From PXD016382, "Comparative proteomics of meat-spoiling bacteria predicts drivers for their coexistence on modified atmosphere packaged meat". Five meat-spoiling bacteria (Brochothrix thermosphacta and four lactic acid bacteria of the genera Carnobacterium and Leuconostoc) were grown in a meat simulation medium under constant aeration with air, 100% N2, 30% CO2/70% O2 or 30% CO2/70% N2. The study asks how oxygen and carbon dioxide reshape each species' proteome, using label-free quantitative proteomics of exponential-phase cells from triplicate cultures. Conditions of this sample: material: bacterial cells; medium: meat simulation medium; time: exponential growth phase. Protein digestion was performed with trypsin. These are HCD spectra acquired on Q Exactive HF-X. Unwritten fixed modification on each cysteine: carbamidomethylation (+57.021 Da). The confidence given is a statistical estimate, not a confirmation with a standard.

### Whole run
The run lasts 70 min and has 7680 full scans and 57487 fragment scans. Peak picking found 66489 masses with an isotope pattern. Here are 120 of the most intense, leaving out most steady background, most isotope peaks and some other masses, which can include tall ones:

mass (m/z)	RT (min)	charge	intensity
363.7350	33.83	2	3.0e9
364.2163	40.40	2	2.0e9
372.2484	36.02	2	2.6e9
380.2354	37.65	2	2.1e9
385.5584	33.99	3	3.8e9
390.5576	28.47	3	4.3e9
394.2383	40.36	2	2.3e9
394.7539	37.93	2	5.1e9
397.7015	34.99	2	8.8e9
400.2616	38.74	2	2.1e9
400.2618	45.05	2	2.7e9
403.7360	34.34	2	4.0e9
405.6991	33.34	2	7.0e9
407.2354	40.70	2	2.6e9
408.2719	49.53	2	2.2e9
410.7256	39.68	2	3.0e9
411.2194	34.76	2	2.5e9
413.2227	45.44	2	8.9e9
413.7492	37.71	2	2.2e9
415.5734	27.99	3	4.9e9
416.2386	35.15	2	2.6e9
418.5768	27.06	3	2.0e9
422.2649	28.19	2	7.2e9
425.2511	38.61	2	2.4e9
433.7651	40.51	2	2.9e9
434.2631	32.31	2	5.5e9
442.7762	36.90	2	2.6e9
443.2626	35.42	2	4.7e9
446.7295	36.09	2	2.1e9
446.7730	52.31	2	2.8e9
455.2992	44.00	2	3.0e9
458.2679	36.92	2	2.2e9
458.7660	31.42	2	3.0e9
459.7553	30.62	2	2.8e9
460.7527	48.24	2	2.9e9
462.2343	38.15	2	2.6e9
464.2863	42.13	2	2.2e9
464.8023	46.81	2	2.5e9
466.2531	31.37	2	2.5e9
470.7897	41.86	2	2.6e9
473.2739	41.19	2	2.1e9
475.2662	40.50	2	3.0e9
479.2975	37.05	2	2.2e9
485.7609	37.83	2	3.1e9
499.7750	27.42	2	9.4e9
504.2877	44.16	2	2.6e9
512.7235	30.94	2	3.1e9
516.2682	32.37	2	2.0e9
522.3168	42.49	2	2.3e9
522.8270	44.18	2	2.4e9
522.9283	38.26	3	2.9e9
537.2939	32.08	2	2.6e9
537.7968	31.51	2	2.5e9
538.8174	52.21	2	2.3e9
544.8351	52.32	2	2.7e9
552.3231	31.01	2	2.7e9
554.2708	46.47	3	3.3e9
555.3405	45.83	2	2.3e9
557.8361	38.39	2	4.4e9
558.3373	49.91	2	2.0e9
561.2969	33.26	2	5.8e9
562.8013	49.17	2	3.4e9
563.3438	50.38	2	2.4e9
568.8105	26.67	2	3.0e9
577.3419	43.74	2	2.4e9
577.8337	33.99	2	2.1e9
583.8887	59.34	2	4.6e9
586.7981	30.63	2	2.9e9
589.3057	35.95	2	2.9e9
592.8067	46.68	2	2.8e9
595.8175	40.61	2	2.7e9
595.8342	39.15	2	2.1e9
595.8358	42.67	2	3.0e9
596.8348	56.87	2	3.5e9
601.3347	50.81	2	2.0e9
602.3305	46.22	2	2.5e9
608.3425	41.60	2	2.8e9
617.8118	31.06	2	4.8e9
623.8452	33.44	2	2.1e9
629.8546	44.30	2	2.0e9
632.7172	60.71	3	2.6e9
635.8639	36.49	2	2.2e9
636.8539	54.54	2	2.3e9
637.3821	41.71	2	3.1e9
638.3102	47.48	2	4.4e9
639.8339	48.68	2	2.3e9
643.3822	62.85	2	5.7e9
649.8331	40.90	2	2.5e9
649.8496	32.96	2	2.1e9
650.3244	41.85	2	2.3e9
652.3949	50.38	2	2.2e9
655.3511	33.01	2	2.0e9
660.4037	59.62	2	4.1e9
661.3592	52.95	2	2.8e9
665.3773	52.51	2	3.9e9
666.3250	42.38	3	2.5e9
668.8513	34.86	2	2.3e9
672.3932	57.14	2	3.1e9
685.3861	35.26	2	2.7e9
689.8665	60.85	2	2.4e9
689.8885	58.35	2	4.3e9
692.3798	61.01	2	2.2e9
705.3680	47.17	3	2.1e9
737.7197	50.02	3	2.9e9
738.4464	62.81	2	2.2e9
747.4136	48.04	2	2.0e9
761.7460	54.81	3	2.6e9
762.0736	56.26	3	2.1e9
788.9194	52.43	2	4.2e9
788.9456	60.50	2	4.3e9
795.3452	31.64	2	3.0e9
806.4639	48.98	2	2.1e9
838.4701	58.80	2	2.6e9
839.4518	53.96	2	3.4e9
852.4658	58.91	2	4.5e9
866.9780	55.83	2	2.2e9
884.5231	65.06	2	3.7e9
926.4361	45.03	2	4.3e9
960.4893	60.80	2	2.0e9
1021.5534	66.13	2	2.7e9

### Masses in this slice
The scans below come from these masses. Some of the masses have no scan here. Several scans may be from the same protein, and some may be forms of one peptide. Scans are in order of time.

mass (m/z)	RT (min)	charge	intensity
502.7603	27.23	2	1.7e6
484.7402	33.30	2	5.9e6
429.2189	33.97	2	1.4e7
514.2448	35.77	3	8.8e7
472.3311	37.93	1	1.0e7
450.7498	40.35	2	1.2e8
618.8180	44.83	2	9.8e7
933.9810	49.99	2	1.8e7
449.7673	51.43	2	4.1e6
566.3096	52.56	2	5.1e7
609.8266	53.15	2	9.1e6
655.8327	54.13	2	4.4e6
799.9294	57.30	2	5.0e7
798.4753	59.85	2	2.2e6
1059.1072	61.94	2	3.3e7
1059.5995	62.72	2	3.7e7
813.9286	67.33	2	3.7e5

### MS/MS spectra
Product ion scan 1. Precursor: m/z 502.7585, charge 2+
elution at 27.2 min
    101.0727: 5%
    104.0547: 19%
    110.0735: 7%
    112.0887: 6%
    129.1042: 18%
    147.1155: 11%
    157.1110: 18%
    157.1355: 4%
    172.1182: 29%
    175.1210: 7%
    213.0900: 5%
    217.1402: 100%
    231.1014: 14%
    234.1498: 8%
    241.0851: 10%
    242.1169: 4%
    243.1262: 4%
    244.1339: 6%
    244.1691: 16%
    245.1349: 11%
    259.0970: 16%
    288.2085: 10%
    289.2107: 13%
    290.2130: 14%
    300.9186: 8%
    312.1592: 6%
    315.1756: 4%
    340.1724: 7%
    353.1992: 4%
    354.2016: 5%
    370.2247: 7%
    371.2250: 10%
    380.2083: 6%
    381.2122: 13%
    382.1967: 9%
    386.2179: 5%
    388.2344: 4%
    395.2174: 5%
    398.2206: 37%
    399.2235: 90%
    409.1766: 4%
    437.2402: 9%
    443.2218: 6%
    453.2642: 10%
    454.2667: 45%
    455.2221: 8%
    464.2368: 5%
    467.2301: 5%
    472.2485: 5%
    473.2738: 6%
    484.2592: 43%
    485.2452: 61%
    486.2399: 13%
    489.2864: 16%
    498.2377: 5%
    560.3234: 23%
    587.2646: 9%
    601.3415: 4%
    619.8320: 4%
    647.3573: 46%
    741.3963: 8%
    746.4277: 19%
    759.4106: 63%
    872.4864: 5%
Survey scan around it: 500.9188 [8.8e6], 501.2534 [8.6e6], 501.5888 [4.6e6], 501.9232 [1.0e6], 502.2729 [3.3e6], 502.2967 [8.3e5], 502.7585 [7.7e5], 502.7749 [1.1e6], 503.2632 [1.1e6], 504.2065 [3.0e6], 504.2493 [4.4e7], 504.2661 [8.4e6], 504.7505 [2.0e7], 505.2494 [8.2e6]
Ion assignments: 175.1210: y1 +R; 388.2344: y3 +NV; 489.2864: y4 +T; 560.3234: y5 +A; 647.3573: y6 +S; 746.4277: y7 +V; 259.0970: b2 +EE; 157.1110: y1-H2O; 370.2247: y3-H2O; 315.1756: y6-H2O++; 241.0851: b2-H2O; 231.1014: a2; 112.0887: imm. R-NH3
Sequence: EEVSATNVR
Posterior probability: 0.95
Source protein: Oxidoreductase (BTBSAS_20087, A0A2X0S1G7)

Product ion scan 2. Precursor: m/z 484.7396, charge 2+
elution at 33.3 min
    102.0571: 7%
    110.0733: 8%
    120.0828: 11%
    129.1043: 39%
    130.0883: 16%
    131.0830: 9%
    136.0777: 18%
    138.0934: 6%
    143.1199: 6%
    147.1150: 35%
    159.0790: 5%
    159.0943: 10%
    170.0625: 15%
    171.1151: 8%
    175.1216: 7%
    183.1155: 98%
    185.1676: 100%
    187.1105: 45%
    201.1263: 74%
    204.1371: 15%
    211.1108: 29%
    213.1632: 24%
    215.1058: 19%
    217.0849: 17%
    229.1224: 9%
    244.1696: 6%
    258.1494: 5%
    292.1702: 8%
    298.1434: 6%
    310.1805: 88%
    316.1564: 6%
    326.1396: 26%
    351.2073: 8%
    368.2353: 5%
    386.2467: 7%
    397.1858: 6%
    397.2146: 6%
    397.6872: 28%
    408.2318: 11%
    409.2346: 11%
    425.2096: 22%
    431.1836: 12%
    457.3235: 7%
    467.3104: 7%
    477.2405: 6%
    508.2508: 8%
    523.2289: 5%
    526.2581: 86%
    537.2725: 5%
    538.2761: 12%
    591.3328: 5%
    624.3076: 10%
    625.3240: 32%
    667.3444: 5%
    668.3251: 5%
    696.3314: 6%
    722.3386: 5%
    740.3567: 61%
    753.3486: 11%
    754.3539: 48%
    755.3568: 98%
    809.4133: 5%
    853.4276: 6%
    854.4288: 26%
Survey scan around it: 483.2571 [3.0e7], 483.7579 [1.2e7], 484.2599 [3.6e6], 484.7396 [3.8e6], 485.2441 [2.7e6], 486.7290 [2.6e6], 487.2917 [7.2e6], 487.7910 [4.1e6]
Ion assignments: 147.1150: y1 +K; 310.1805: y2 +Y; 425.2096: y3 +D; 526.2581: y4 +T; 625.3240: y5 +V; 740.3567: y6 +D; 229.1224: b2 +EV; 129.1043: y1-H2O; 130.0883: y1-NH3; 292.1702: y2-H2O; 508.2508: y4-H2O; 722.3386: y6-H2O; 211.1108: b2-H2O; 326.1396: b3-H2O; 102.0571: a1; 201.1263: a2; 316.1564: a3; 431.1836: internal DVTD; 136.0777: imm. Y
Sequence: EVDVTDYK
Posterior probability: 0.99
Source protein: Oxidoreductase (BTBSAS_20087, A0A2X0S1G7)
Another precursor seems to contribute: IVSEEGFGK [z=2] - 204.1371: y2; 213.1632: b2; 351.2073: y3; 408.2318: y4; 537.2725: y5; 753.3486: y7

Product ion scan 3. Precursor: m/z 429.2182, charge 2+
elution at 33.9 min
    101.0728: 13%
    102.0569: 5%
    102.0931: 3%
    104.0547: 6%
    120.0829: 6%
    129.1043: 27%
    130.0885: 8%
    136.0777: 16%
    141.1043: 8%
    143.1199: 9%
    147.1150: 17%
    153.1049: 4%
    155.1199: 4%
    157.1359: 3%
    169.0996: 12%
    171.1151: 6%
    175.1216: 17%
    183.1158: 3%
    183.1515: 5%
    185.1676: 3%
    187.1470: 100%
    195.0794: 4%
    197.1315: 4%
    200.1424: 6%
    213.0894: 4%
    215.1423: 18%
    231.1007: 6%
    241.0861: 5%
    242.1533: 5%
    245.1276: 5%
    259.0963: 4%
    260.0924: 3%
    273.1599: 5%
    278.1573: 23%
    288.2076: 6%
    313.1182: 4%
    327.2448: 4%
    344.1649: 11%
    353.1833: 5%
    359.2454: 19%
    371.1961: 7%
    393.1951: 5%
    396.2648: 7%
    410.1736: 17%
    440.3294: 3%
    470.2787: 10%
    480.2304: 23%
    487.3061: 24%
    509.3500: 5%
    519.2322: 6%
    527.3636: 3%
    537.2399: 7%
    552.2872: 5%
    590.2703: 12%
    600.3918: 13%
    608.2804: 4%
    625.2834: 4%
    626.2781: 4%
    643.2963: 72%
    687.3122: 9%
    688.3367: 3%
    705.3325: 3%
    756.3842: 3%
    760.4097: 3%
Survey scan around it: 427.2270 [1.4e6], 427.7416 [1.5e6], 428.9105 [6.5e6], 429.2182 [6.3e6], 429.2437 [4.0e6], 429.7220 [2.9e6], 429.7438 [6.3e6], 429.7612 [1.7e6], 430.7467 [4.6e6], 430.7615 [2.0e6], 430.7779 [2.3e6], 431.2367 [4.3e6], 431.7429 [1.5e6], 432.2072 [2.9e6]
Ion assignments: 175.1216: y1 +R; 393.1951: y3 +MS; 480.2304: y4 +S; 643.2963: y5 +Y; 756.3842: y6 +L; 215.1423: b2 +TL; 245.1276: y2-NH3; 625.2834: y5-H2O; 197.1315: b2-H2O; 187.1470: a2; 104.0547: imm. M; 136.0777: imm. Y
Sequence: TLYSMSR
Posterior probability: 0.99
Source protein: Putative leucine permease (BTBSAS_220019, A0A2X0S0A2)

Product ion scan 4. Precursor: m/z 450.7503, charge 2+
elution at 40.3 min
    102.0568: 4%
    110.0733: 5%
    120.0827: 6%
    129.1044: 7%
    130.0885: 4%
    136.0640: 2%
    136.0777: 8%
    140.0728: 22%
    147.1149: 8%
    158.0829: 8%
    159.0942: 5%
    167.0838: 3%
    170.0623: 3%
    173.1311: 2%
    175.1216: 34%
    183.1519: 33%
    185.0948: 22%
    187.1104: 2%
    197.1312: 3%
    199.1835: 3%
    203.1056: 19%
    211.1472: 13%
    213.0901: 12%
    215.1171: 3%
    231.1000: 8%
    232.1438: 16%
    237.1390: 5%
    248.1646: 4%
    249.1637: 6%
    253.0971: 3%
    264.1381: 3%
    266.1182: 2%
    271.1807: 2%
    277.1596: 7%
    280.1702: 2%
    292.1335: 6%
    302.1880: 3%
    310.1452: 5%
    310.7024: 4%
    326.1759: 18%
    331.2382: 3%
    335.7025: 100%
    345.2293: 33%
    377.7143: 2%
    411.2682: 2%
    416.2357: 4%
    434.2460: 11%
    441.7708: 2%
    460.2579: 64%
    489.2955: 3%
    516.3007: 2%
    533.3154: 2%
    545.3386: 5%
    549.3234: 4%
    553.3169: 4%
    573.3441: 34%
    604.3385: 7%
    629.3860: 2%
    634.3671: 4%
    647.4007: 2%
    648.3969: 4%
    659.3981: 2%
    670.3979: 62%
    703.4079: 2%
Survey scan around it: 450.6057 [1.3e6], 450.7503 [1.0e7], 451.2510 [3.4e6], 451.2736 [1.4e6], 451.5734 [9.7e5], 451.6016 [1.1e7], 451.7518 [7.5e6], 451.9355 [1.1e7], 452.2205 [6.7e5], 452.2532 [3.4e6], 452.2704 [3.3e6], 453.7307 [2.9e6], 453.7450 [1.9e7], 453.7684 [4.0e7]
Ion assignments: 175.1216: y1 +R; 232.1438: y2 +G; 345.2293: y3 +I; 460.2579: y4 +D; 573.3441: y5 +L; 670.3979: y6 +P; 335.7025: y6++; 231.1000: b2 +ET; 215.1171: y2-NH3; 377.7143: y7-NH3++; 213.0901: b2-H2O; 310.1452: b3-H2O; 102.0568: a1; 203.1056: a2; 183.1519: internal PL-CO; 211.1472: internal PL; 326.1759: internal PLD
Sequence: ETPLDIGR
Posterior probability: 0.99
Source protein: Diacylglycerol kinase (CNY62_08705, A0A1D2LL47)
Another precursor seems to contribute: LIHGQVATVWTK [z=3] - 147.1149: y1; 248.1646: y2; 434.2460: y3; 533.3154: y4; 549.3234: b5; 634.3671: y5

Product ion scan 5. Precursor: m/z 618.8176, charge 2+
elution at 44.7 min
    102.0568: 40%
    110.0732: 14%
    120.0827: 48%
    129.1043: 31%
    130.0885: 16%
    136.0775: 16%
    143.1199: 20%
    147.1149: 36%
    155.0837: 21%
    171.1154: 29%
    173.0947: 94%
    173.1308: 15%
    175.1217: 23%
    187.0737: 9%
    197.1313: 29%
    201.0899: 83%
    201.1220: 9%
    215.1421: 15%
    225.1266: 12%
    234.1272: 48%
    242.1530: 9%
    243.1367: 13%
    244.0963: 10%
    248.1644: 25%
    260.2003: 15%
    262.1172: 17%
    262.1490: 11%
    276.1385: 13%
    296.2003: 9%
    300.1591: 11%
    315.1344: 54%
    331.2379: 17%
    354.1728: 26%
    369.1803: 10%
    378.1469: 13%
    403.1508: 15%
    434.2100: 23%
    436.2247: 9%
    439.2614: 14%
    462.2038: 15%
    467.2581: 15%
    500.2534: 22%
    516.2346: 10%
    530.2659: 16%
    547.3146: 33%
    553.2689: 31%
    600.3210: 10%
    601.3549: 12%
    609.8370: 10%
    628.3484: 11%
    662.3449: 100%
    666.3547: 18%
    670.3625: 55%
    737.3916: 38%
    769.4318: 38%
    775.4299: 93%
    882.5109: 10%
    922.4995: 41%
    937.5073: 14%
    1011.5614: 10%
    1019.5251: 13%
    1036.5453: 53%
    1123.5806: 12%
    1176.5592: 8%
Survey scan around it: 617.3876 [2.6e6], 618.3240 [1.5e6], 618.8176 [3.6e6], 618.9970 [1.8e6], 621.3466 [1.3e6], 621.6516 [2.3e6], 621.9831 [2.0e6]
Ion assignments: 147.1149: y1 +K; 260.2003: y2 +L; 331.2379: y3 +A; 547.3146: y5 +SE; 662.3449: y6 +D; 775.4299: y7 +I; 922.4995: y8 +F; 1036.5453: y9 +N; 201.0899: b2 +AE; 315.1344: b3 +N; 462.2038: b4 +F; 129.1043: y1-H2O; 130.0885: y1-NH3; 1019.5251: y9-NH3; 173.0947: a2; 434.2100: a4; 244.0963: internal EN; 403.1508: internal DSEA; 102.0568: imm. E; 120.0827: imm. F
Sequence: AENFIDSEALK
Posterior probability: 0.99
Source protein: Gfo/Idh/MocA family oxidoreductase (BTBSAS_160018, A0A1D2KBP8)

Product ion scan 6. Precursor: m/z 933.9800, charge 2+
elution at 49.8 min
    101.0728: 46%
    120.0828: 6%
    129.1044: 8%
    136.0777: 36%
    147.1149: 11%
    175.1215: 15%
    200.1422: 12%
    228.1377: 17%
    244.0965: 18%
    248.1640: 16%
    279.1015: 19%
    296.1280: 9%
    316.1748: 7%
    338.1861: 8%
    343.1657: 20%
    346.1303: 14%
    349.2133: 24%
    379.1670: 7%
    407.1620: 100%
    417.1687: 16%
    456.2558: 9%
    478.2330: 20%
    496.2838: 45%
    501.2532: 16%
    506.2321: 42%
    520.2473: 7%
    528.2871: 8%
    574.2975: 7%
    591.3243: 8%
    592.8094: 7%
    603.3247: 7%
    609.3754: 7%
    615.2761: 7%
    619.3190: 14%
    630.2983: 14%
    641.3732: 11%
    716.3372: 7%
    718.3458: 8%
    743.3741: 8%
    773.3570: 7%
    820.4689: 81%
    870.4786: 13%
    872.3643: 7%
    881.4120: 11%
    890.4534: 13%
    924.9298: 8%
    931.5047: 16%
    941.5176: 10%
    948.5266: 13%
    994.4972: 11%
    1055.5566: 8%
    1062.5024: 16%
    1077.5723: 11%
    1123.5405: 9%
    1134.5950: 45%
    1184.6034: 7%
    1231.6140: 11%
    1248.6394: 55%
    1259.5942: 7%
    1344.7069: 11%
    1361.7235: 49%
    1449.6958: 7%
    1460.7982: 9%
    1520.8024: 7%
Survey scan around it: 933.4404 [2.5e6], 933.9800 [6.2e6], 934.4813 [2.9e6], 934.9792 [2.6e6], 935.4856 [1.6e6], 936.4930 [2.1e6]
Ion assignments: 147.1149: y1 +K; 248.1640: y2 +T; 349.2133: y3 +T; 496.2838: y4 +F; 609.3754: y5 +I; 820.4689: y7 +PN; 948.5266: y8 +Q; 1077.5723: y9 +E; 1134.5950: y10 +G; 1248.6394: y11 +N; 1361.7235: y12 +L; 1460.7982: y13 +V; 279.1015: b2 +YD; 407.1620: b3 +Q; 506.2321: b4 +V; 619.3190: b5 +L; 129.1044: y1-H2O; 931.5047: y8-NH3; 1231.6140: y11-NH3; 1344.7069: y12-NH3; 716.3372: b6-NH3; 773.3570: b7-NH3; 379.1670: a3; 478.2330: a4; 591.3243: a5; 200.1422: internal QV-CO; 228.1377: internal QV; 244.0965: internal DQ; 343.1657: internal DQV; 101.0728: imm. Q; 120.0828: imm. F; 136.0777: imm. Y
Sequence: YDQVLNGEQPNIFTTK
Posterior probability: 0.99
Source protein: Gfo/Idh/MocA family oxidoreductase (BTBSAS_160018, A0A1D2KBP8)

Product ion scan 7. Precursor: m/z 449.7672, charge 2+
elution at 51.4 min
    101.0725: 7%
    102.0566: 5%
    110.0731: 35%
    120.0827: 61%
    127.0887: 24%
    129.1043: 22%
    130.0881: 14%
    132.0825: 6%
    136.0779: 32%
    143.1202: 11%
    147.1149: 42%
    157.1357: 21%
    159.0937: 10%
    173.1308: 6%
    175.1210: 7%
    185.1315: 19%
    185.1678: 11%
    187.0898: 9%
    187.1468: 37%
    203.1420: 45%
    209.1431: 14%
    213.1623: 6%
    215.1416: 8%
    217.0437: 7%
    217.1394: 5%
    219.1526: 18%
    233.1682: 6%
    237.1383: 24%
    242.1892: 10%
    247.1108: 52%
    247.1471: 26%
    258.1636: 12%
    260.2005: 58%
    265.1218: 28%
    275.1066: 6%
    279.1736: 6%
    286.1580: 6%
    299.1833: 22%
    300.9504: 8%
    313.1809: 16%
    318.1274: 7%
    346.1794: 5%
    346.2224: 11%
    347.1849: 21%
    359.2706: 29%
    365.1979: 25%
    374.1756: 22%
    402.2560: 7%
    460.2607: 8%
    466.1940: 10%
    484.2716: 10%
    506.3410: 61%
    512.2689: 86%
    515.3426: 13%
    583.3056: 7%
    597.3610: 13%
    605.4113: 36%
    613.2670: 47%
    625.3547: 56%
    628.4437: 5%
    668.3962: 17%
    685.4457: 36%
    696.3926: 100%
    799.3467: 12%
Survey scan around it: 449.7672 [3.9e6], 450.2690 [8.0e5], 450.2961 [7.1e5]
Ion assignments: 203.1420: y2 +LA; 237.1383: b2 +HV; 365.1979: b3 +Q; 512.2689: b4 +F; 625.3547: b5 +I; 313.1809: b5++; 696.3926: b6 +A; 185.1315: y2-H2O; 347.1849: b3-H2O; 209.1431: a2; 484.2716: a4; 597.3610: a5; 668.3962: a6; 460.2607: internal QFIA; 101.0725: imm. Q; 110.0731: imm. H; 120.0827: imm. F
Sequence: HVQFIALA
Posterior probability: 0.95
Source protein: Putative leucine permease (BTBSAS_220019, A0A2X0S0A2)

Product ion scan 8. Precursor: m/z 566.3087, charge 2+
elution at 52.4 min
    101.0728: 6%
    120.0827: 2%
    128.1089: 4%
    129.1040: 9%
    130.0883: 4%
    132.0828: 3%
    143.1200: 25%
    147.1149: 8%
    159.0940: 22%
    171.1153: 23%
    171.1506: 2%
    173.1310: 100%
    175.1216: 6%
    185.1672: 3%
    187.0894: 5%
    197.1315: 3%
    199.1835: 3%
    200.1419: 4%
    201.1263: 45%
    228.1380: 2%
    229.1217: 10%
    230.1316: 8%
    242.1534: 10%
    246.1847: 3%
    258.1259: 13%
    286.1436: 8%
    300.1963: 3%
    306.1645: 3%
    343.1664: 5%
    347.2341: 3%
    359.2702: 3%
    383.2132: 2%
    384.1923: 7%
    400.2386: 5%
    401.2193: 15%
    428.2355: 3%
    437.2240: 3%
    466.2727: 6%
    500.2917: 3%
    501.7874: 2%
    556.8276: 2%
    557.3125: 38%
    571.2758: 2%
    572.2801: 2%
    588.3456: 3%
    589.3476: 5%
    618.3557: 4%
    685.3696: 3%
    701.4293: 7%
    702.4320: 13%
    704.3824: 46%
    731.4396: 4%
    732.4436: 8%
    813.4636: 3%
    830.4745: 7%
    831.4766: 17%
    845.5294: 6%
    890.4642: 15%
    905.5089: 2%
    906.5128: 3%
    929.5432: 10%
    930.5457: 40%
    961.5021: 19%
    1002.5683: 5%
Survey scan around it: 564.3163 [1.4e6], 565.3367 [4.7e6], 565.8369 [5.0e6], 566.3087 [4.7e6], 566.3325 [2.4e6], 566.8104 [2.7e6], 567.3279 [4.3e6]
Ion assignments: 175.1216: y1 +R; 401.2193: y3 +PE; 500.2917: y4 +V; 557.3125: y5 +G; 704.3824: y6 +F; 890.4642: y7 +W; 961.5021: y8 +A; 171.1153: b2 +AV; 242.1534: b3 +A; 428.2355: b4 +W; 383.2132: y3-H2O; 384.1923: y3-NH3; 437.2240: y7-NH3++; 143.1200: a2; 400.2386: a4; 120.0827: imm. F; 159.0940: imm. W
Sequence: AVAWFGVPER
Posterior probability: 0.99
Source protein: Gfo/Idh/MocA family oxidoreductase (BTBSAS_160018, A0A1D2KBP8)

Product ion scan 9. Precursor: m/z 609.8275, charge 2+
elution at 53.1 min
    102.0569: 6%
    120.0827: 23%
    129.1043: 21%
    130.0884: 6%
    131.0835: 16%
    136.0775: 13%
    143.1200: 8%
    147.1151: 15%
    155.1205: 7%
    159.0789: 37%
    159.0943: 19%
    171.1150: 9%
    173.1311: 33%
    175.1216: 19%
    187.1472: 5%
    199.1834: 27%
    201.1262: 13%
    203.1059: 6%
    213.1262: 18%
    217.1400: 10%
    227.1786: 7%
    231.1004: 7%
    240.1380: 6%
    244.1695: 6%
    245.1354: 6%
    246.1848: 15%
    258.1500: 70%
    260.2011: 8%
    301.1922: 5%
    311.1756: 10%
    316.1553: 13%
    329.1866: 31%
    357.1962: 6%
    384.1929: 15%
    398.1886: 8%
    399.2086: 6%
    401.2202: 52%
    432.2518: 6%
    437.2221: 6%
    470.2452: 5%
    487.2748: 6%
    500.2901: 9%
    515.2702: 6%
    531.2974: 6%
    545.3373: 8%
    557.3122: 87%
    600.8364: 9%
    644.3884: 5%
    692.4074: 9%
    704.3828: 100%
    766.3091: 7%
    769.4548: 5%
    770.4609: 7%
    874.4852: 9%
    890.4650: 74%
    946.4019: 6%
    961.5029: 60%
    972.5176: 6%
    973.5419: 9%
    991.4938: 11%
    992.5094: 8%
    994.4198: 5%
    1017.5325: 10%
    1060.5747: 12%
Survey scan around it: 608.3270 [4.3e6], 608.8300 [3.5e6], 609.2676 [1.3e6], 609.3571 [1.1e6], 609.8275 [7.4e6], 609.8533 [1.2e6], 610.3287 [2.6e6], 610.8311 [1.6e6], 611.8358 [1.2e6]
Compared with scan 8, this peptide measures about 87.04 Da heavier. The peaks in common include that scan's y1, y3, y4, y5, y6, y7 and y8. Shifted by that mass: that scan's b2 to 258.1500 (b3 here), b3 to 329.1866 (b4 here), b4 to 515.2702 (b5 here).
Ion assignments: 175.1216: y1 +R; 401.2202: y3 +PE; 500.2901: y4 +V; 557.3122: y5 +G; 704.3828: y6 +F; 890.4650: y7 +W; 961.5029: y8 +A; 1060.5747: y9 +V; 159.0789: b2 +SA; 258.1500: b3 +V; 329.1866: b4 +A; 515.2702: b5 +W; 384.1929: y3-NH3; 437.2221: y7-NH3++; 240.1380: b3-H2O; 311.1756: b4-H2O; 131.0835: a2; 301.1922: a4; 487.2748: a5; 143.1200: internal AV-CO; 171.1150: internal AV; 357.1962: internal VAW; 102.0569: imm. E; 120.0827: imm. F; 159.0943: imm. W
Sequence: SAVAWFGVPER
Posterior probability: 0.99
Source protein: Gfo/Idh/MocA family oxidoreductase (BTBSAS_160018, A0A1D2KBP8)

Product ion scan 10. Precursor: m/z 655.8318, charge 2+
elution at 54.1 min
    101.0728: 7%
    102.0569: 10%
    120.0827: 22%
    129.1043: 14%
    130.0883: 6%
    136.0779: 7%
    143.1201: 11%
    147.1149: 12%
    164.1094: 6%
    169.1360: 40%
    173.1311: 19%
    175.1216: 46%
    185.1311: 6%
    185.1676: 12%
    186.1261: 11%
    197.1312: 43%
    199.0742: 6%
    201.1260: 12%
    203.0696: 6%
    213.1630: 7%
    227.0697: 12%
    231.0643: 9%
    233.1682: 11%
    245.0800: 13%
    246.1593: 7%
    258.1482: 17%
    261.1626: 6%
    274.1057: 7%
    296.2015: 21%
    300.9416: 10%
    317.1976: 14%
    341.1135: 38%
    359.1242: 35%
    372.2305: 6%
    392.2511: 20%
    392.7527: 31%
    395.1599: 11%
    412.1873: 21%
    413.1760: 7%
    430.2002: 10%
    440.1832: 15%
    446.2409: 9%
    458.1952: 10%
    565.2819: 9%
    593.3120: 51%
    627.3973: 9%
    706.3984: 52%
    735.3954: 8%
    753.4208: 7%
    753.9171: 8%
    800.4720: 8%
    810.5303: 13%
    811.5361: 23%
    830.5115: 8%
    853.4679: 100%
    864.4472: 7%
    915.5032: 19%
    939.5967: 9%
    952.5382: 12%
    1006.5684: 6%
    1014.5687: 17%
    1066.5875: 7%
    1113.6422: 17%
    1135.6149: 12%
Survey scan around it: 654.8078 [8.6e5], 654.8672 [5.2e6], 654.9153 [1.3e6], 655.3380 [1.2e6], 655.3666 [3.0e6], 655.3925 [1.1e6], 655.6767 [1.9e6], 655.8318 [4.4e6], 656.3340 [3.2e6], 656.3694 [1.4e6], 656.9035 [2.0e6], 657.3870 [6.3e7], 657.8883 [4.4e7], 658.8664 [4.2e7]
Ion assignments: 175.1216: y1 +R; 246.1593: y2 +A; 317.1976: y3 +A; 446.2409: y4 +E; 593.3120: y5 +F; 706.3984: y6 +I; 853.4679: y7 +F; 952.5382: y8 +V; 1066.5875: y9 +N; 245.0800: b2 +EN(+0.98); 359.1242: b3 +N; 458.1952: b4 +V; 227.0697: b2-H2O; 341.1135: b3-H2O; 440.1832: b4-H2O; 102.0569: a1; 430.2002: a4; 233.1682: internal FI-CO; 261.1626: internal FI; 120.0827: imm. F
Sequence: EN(+0.98)NVFIFEAAR
Posterior probability: 0.98
Source protein: Gfo/Idh/MocA family oxidoreductase (BTBSAS_160018, A0A1D2KBP8)

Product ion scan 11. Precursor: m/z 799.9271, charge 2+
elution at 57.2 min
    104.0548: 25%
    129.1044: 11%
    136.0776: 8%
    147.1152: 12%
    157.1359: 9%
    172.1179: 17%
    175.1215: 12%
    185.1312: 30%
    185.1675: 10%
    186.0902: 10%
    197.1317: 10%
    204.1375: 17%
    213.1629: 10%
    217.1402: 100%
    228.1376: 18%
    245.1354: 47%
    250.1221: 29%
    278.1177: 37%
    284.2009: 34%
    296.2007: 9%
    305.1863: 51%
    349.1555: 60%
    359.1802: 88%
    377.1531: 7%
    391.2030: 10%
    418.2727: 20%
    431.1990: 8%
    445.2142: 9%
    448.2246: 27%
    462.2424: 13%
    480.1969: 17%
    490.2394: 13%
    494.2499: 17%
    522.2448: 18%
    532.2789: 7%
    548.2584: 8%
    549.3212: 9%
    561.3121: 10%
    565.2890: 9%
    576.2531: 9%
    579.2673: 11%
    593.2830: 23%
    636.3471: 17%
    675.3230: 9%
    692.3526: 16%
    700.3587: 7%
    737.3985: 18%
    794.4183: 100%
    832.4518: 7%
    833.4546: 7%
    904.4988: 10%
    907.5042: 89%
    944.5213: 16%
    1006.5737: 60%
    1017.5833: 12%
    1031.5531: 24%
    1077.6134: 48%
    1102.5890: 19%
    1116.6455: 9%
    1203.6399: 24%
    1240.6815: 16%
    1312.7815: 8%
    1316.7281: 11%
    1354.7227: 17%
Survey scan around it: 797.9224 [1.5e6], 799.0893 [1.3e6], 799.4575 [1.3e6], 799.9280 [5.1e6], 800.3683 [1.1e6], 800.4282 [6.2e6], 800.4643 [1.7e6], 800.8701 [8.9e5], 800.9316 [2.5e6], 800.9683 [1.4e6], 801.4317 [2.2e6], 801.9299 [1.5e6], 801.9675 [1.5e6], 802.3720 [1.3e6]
Ion assignments: 147.1152: y1 +K; 204.1375: y2 +G; 305.1863: y3 +T; 418.2727: y4 +I; 636.3471: y6 +SM; 737.3985: y7 +T; 794.4183: y8 +G; 907.5042: y9 +I; 1006.5737: y10 +V; 1077.6134: y11 +A; 1240.6815: y12 +Y; 1354.7227: y13 +N; 245.1354: b2 +MI; 359.1802: b3 +N; 522.2448: b4 +Y; 593.2830: b5 +A; 692.3526: b6 +V; 129.1044: y1-H2O; 576.2531: b5-NH3; 675.3230: b6-NH3; 217.1402: a2; 494.2499: a4; 565.2890: a5; 185.1675: internal VI-CO; 213.1629: internal VI; 228.1376: internal IN; 250.1221: internal NY-CO; 278.1177: internal NY; 349.1555: internal NYA; 377.1531: internal GTSM; 391.2030: internal INY; 448.2246: internal NYAV; 462.2424: internal INYA; 104.0548: imm. M; 136.0776: imm. Y
Sequence: MINYAVIGTSMITGK
Posterior probability: 0.99
Source protein: Gfo/Idh/MocA family oxidoreductase (BTBSAS_160018, A0A1D2KBP8)
Another precursor seems to contribute: ALVLTASGELIELDR [z=2] - 175.1215: y1; 185.1312: b2; 284.2009: b3; 532.2789: y4; 944.5213: y8; 1031.5531: y9; 1102.5890: y10; 1203.6399: y11; 1316.7281: y12

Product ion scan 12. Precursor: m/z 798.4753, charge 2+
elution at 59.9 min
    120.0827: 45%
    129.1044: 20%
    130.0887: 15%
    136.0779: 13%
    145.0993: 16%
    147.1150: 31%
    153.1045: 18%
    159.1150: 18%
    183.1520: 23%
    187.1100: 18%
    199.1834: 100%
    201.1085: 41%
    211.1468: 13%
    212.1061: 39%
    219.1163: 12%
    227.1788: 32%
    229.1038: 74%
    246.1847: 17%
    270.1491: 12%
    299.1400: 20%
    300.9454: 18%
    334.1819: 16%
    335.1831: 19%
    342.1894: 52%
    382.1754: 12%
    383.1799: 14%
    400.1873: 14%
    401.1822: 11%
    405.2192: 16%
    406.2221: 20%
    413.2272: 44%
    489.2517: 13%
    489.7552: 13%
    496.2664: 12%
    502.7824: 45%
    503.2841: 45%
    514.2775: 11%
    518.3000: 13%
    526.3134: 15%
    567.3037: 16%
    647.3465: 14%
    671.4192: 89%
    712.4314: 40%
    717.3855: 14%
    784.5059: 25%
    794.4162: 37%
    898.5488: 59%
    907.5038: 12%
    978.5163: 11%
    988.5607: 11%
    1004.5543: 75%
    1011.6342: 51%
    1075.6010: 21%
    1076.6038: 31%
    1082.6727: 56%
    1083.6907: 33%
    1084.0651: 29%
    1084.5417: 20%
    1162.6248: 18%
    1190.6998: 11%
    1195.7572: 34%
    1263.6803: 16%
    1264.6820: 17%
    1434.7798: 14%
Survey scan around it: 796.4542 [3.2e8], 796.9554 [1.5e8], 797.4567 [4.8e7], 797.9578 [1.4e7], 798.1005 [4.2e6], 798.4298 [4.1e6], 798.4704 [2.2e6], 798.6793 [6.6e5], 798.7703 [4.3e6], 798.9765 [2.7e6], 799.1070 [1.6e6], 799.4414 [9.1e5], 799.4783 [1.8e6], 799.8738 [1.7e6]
Ion assignments: 147.1150: y1 +K; 246.1847: y2 +V; 671.4192: y6; 784.5059: y7 +L; 898.5488: y8 +N; 1011.6342: y9 +L; 1082.6727: y10 +A; 1195.7572: y11 +L; 712.4314: y13++ +PM; 270.1491: b3 +TAP; 514.2775: b5 +ML; 129.1044: y1-H2O; 130.0887: y1-NH3; 383.1799: b4-H2O; 496.2664: b5-H2O; 567.3037: b6-H2O; 145.0993: a2; 342.1894: internal PML; 413.2272: internal APML; 526.3134: internal PMLAL
Sequence: TAPMLALNLPNTLVK
Posterior probability: 0.99
Source protein: Oxidoreductase (BTBSAS_20087, A0A2X0S1G7)

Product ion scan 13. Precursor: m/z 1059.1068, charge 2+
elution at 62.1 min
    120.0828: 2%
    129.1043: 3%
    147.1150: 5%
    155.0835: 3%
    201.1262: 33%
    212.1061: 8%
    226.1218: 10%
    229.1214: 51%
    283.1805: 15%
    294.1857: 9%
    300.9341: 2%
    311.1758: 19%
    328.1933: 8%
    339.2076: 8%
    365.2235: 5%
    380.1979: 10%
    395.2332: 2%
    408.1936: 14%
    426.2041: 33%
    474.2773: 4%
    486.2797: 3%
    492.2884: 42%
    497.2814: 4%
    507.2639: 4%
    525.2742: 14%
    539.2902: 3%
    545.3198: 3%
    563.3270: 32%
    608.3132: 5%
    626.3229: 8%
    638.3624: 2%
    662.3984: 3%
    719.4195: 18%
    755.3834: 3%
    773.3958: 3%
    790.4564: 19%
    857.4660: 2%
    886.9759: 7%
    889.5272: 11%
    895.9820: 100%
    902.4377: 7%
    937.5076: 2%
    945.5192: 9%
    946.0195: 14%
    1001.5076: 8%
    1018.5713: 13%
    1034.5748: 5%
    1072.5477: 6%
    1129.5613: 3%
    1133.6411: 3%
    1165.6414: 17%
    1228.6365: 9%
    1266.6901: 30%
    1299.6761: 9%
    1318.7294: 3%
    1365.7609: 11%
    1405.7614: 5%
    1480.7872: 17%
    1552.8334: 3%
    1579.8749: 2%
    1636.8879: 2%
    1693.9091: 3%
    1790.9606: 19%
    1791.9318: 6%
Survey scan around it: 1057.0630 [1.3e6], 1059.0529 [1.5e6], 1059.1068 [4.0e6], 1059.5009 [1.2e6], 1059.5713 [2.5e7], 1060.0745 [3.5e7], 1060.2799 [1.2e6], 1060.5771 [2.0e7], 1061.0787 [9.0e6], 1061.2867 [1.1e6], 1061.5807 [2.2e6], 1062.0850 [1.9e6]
Ion assignments: 147.1150: y1 +K; 294.1857: y2 +F; 365.2235: y3 +A; 1034.5748: y10; 1133.6411: y11 +V; 1318.7294: y13 +GQ; 1405.7614: y14 +S; 1552.8334: y15 +F; 946.0195: y18++ +PQL; 129.1043: y1-H2O; 937.5076: y18-NH3++; 120.0828: imm. F
Sequence: LLPQLFSGQVSQNGGLIAFK
Posterior probability: 0.90
Source protein: Diacylglycerol kinase (CNY62_08705, A0A1D2LL47)
Another precursor seems to contribute: DIVPGGVDVTFEVAGVAPTFK [z=2] - 229.1214: b2; 328.1933: b3; 395.2332: y3; 492.2884: y4; 539.2902: b6; 563.3270: y5; 638.3624: b7; 662.3984: y6; 719.4195: y7; 790.4564: y8; 889.5272: y9; 1018.5713: y10; 1165.6414: y11; 1266.6901: y12; 1365.7609: y13; 1480.7872: y14; 1636.8879: y16; 1693.9091: y17; 1790.9606: y18

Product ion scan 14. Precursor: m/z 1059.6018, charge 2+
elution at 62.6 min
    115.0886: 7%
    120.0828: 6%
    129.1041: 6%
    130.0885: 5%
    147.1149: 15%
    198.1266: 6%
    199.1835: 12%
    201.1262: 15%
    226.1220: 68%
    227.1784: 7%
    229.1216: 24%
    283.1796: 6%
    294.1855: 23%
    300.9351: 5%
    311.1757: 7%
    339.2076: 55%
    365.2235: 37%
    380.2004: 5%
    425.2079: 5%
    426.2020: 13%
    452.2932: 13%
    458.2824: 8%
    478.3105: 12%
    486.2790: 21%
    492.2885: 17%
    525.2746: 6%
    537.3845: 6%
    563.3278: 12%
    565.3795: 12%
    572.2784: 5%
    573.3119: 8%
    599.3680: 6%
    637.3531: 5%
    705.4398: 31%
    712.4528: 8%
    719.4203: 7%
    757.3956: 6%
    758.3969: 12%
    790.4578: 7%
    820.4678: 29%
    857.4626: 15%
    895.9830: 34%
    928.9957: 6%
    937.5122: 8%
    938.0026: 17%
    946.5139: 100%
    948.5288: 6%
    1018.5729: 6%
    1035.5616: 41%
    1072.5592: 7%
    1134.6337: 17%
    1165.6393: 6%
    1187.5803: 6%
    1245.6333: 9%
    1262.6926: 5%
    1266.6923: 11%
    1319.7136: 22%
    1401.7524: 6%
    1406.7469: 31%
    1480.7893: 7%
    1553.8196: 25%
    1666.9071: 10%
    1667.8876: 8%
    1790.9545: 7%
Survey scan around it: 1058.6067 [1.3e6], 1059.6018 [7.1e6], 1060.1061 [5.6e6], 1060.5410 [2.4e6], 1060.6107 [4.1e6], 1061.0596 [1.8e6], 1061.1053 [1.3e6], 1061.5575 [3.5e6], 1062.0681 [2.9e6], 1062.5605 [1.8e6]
Compared with scan 13, the neutral mass is about 0.99 Da heavier. Shared peaks include scan 13's y1, y2 and y3. Moved by the same mass: scan 13's y10 to 1035.5616, y11 to 1134.6337, y13 to 1319.7136, y14 to 1406.7469, y15 to 1553.8196.
Ion assignments: 147.1149: y1 +K; 294.1855: y2 +F; 365.2235: y3 +A; 478.3105: y4 +I; 705.4398: y7 +GGL; 820.4678: y8 +N(+0.98); 948.5288: y9 +Q; 1035.5616: y10 +S; 1134.6337: y11 +V; 1262.6926: y12 +Q; 1319.7136: y13 +G; 1406.7469: y14 +S; 1553.8196: y15 +F; 1666.9071: y16 +L; 946.5139: y18++ +PQ; 227.1784: b2 +LL; 452.2932: b4 +PQ; 565.3795: b5 +L; 712.4528: b6 +F; 129.1041: y1-H2O; 130.0885: y1-NH3; 937.5122: y18-H2O++; 938.0026: y18-NH3++; 199.1835: a2; 537.3845: a5; 198.1266: internal PQ-CO; 226.1220: internal PQ; 339.2076: internal LPQ; 486.2790: internal PQLF; 573.3119: internal PQLFS; 120.0828: imm. F
Sequence: LLPQLFSGQVSQN(+0.98)GGLIAFK
Posterior probability: 0.99
Source protein: Diacylglycerol kinase (CNY62_08705, A0A1D2LL47)

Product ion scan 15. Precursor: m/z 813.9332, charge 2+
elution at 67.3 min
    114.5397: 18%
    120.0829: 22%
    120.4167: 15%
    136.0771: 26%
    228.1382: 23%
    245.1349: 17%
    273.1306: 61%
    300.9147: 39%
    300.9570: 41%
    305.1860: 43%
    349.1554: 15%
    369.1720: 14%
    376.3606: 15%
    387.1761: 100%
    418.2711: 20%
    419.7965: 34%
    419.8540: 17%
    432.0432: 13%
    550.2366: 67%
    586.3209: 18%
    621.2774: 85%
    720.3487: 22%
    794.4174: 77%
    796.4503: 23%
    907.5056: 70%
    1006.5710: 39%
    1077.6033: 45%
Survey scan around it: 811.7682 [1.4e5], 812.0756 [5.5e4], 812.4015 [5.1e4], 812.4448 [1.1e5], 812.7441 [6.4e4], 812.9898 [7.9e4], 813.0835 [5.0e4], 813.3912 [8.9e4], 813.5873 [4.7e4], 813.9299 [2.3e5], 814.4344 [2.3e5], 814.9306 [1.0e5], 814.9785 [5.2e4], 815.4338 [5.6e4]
Compared with scan 11, this peptide measures about 28.01 Da heavier. The peaks in common include that scan's y3, y4, y8, y9, y10 and y11. Shifted by that mass: scan 11's b6 to 720.3487.
Ion assignments: 305.1860: y3 +TGK; 418.2711: y4 +I; 794.4174: y8; 907.5056: y9 +I; 1006.5710: y10 +V; 1077.6033: y11 +A; 273.1306: b2 +(+27.99)-MI; 387.1761: b3 +N; 550.2366: b4 +Y; 621.2774: b5 +A; 720.3487: b6 +V; 245.1349: a2; 228.1382: internal IN; 349.1554: internal NYA; 136.0771: imm. Y
Sequence: (+27.99)-MINYAVIGTSMITGK
Posterior probability: 0.90
Source protein: Gfo/Idh/MocA family oxidoreductase (BTBSAS_160018, A0A1D2KBP8)

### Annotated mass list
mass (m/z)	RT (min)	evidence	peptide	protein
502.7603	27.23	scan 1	EEVSATNVR	Oxidoreductase (A0A2X0S1G7)
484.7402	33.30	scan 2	EVDVTDYK	Oxidoreductase (A0A2X0S1G7)
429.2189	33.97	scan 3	TLYSMSR	Putative leucine permease (A0A2X0S0A2)
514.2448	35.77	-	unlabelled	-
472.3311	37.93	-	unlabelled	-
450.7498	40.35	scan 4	ETPLDIGR	Diacylglycerol kinase (A0A1D2LL47)
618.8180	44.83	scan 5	AENFIDSEALK	Gfo/Idh/MocA family oxidoreductase (A0A1D2KBP8)
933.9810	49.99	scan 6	YDQVLNGEQPNIFTTK	Gfo/Idh/MocA family oxidoreductase (A0A1D2KBP8)
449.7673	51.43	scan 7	HVQFIALA	Putative leucine permease (A0A2X0S0A2)
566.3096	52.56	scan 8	AVAWFGVPER	Gfo/Idh/MocA family oxidoreductase (A0A1D2KBP8)
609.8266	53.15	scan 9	SAVAWFGVPER	Gfo/Idh/MocA family oxidoreductase (A0A1D2KBP8)
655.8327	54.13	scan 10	EN(+0.98)NVFIFEAAR	Gfo/Idh/MocA family oxidoreductase (A0A1D2KBP8)
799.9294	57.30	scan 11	MINYAVIGTSMITGK	Gfo/Idh/MocA family oxidoreductase (A0A1D2KBP8)
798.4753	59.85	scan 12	TAPMLALNLPNTLVK	Oxidoreductase (A0A2X0S1G7)
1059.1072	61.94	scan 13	LLPQLFSGQVSQNGGLIAFK	Diacylglycerol kinase (A0A1D2LL47)
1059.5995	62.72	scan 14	LLPQLFSGQVSQN(+0.98)GGLIAFK	Diacylglycerol kinase (A0A1D2LL47)
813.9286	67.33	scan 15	(+27.99)-MINYAVIGTSMITGK	Gfo/Idh/MocA family oxidoreductase (A0A1D2KBP8)

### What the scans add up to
- Scans 1, 2 and 12: 3 peptides of Oxidoreductase (BTBSAS_20087, A0A2X0S1G7). These scans cover residues 36-58 and 161-169 of its 240 residues.
- Scans 3 and 7: 2 peptides of Putative leucine permease (BTBSAS_220019, A0A2X0S0A2). These scans cover residues 18-25 and 308-314 of its 450 residues.
- Scans 4, 13 and 14: 2 peptides of Diacylglycerol kinase (CNY62_08705, A0A1D2LL47). These scans cover residues 120-127 and 235-254 of its 298 residues.
- Scans 5, 6, 8, 9, 10, 11 and 15: 6 peptides of Gfo/Idh/MocA family oxidoreductase (BTBSAS_160018, A0A1D2KBP8). These scans cover residues 1-15, 39-49, 114-124, 158-173 and 189-199 of its 331 residues.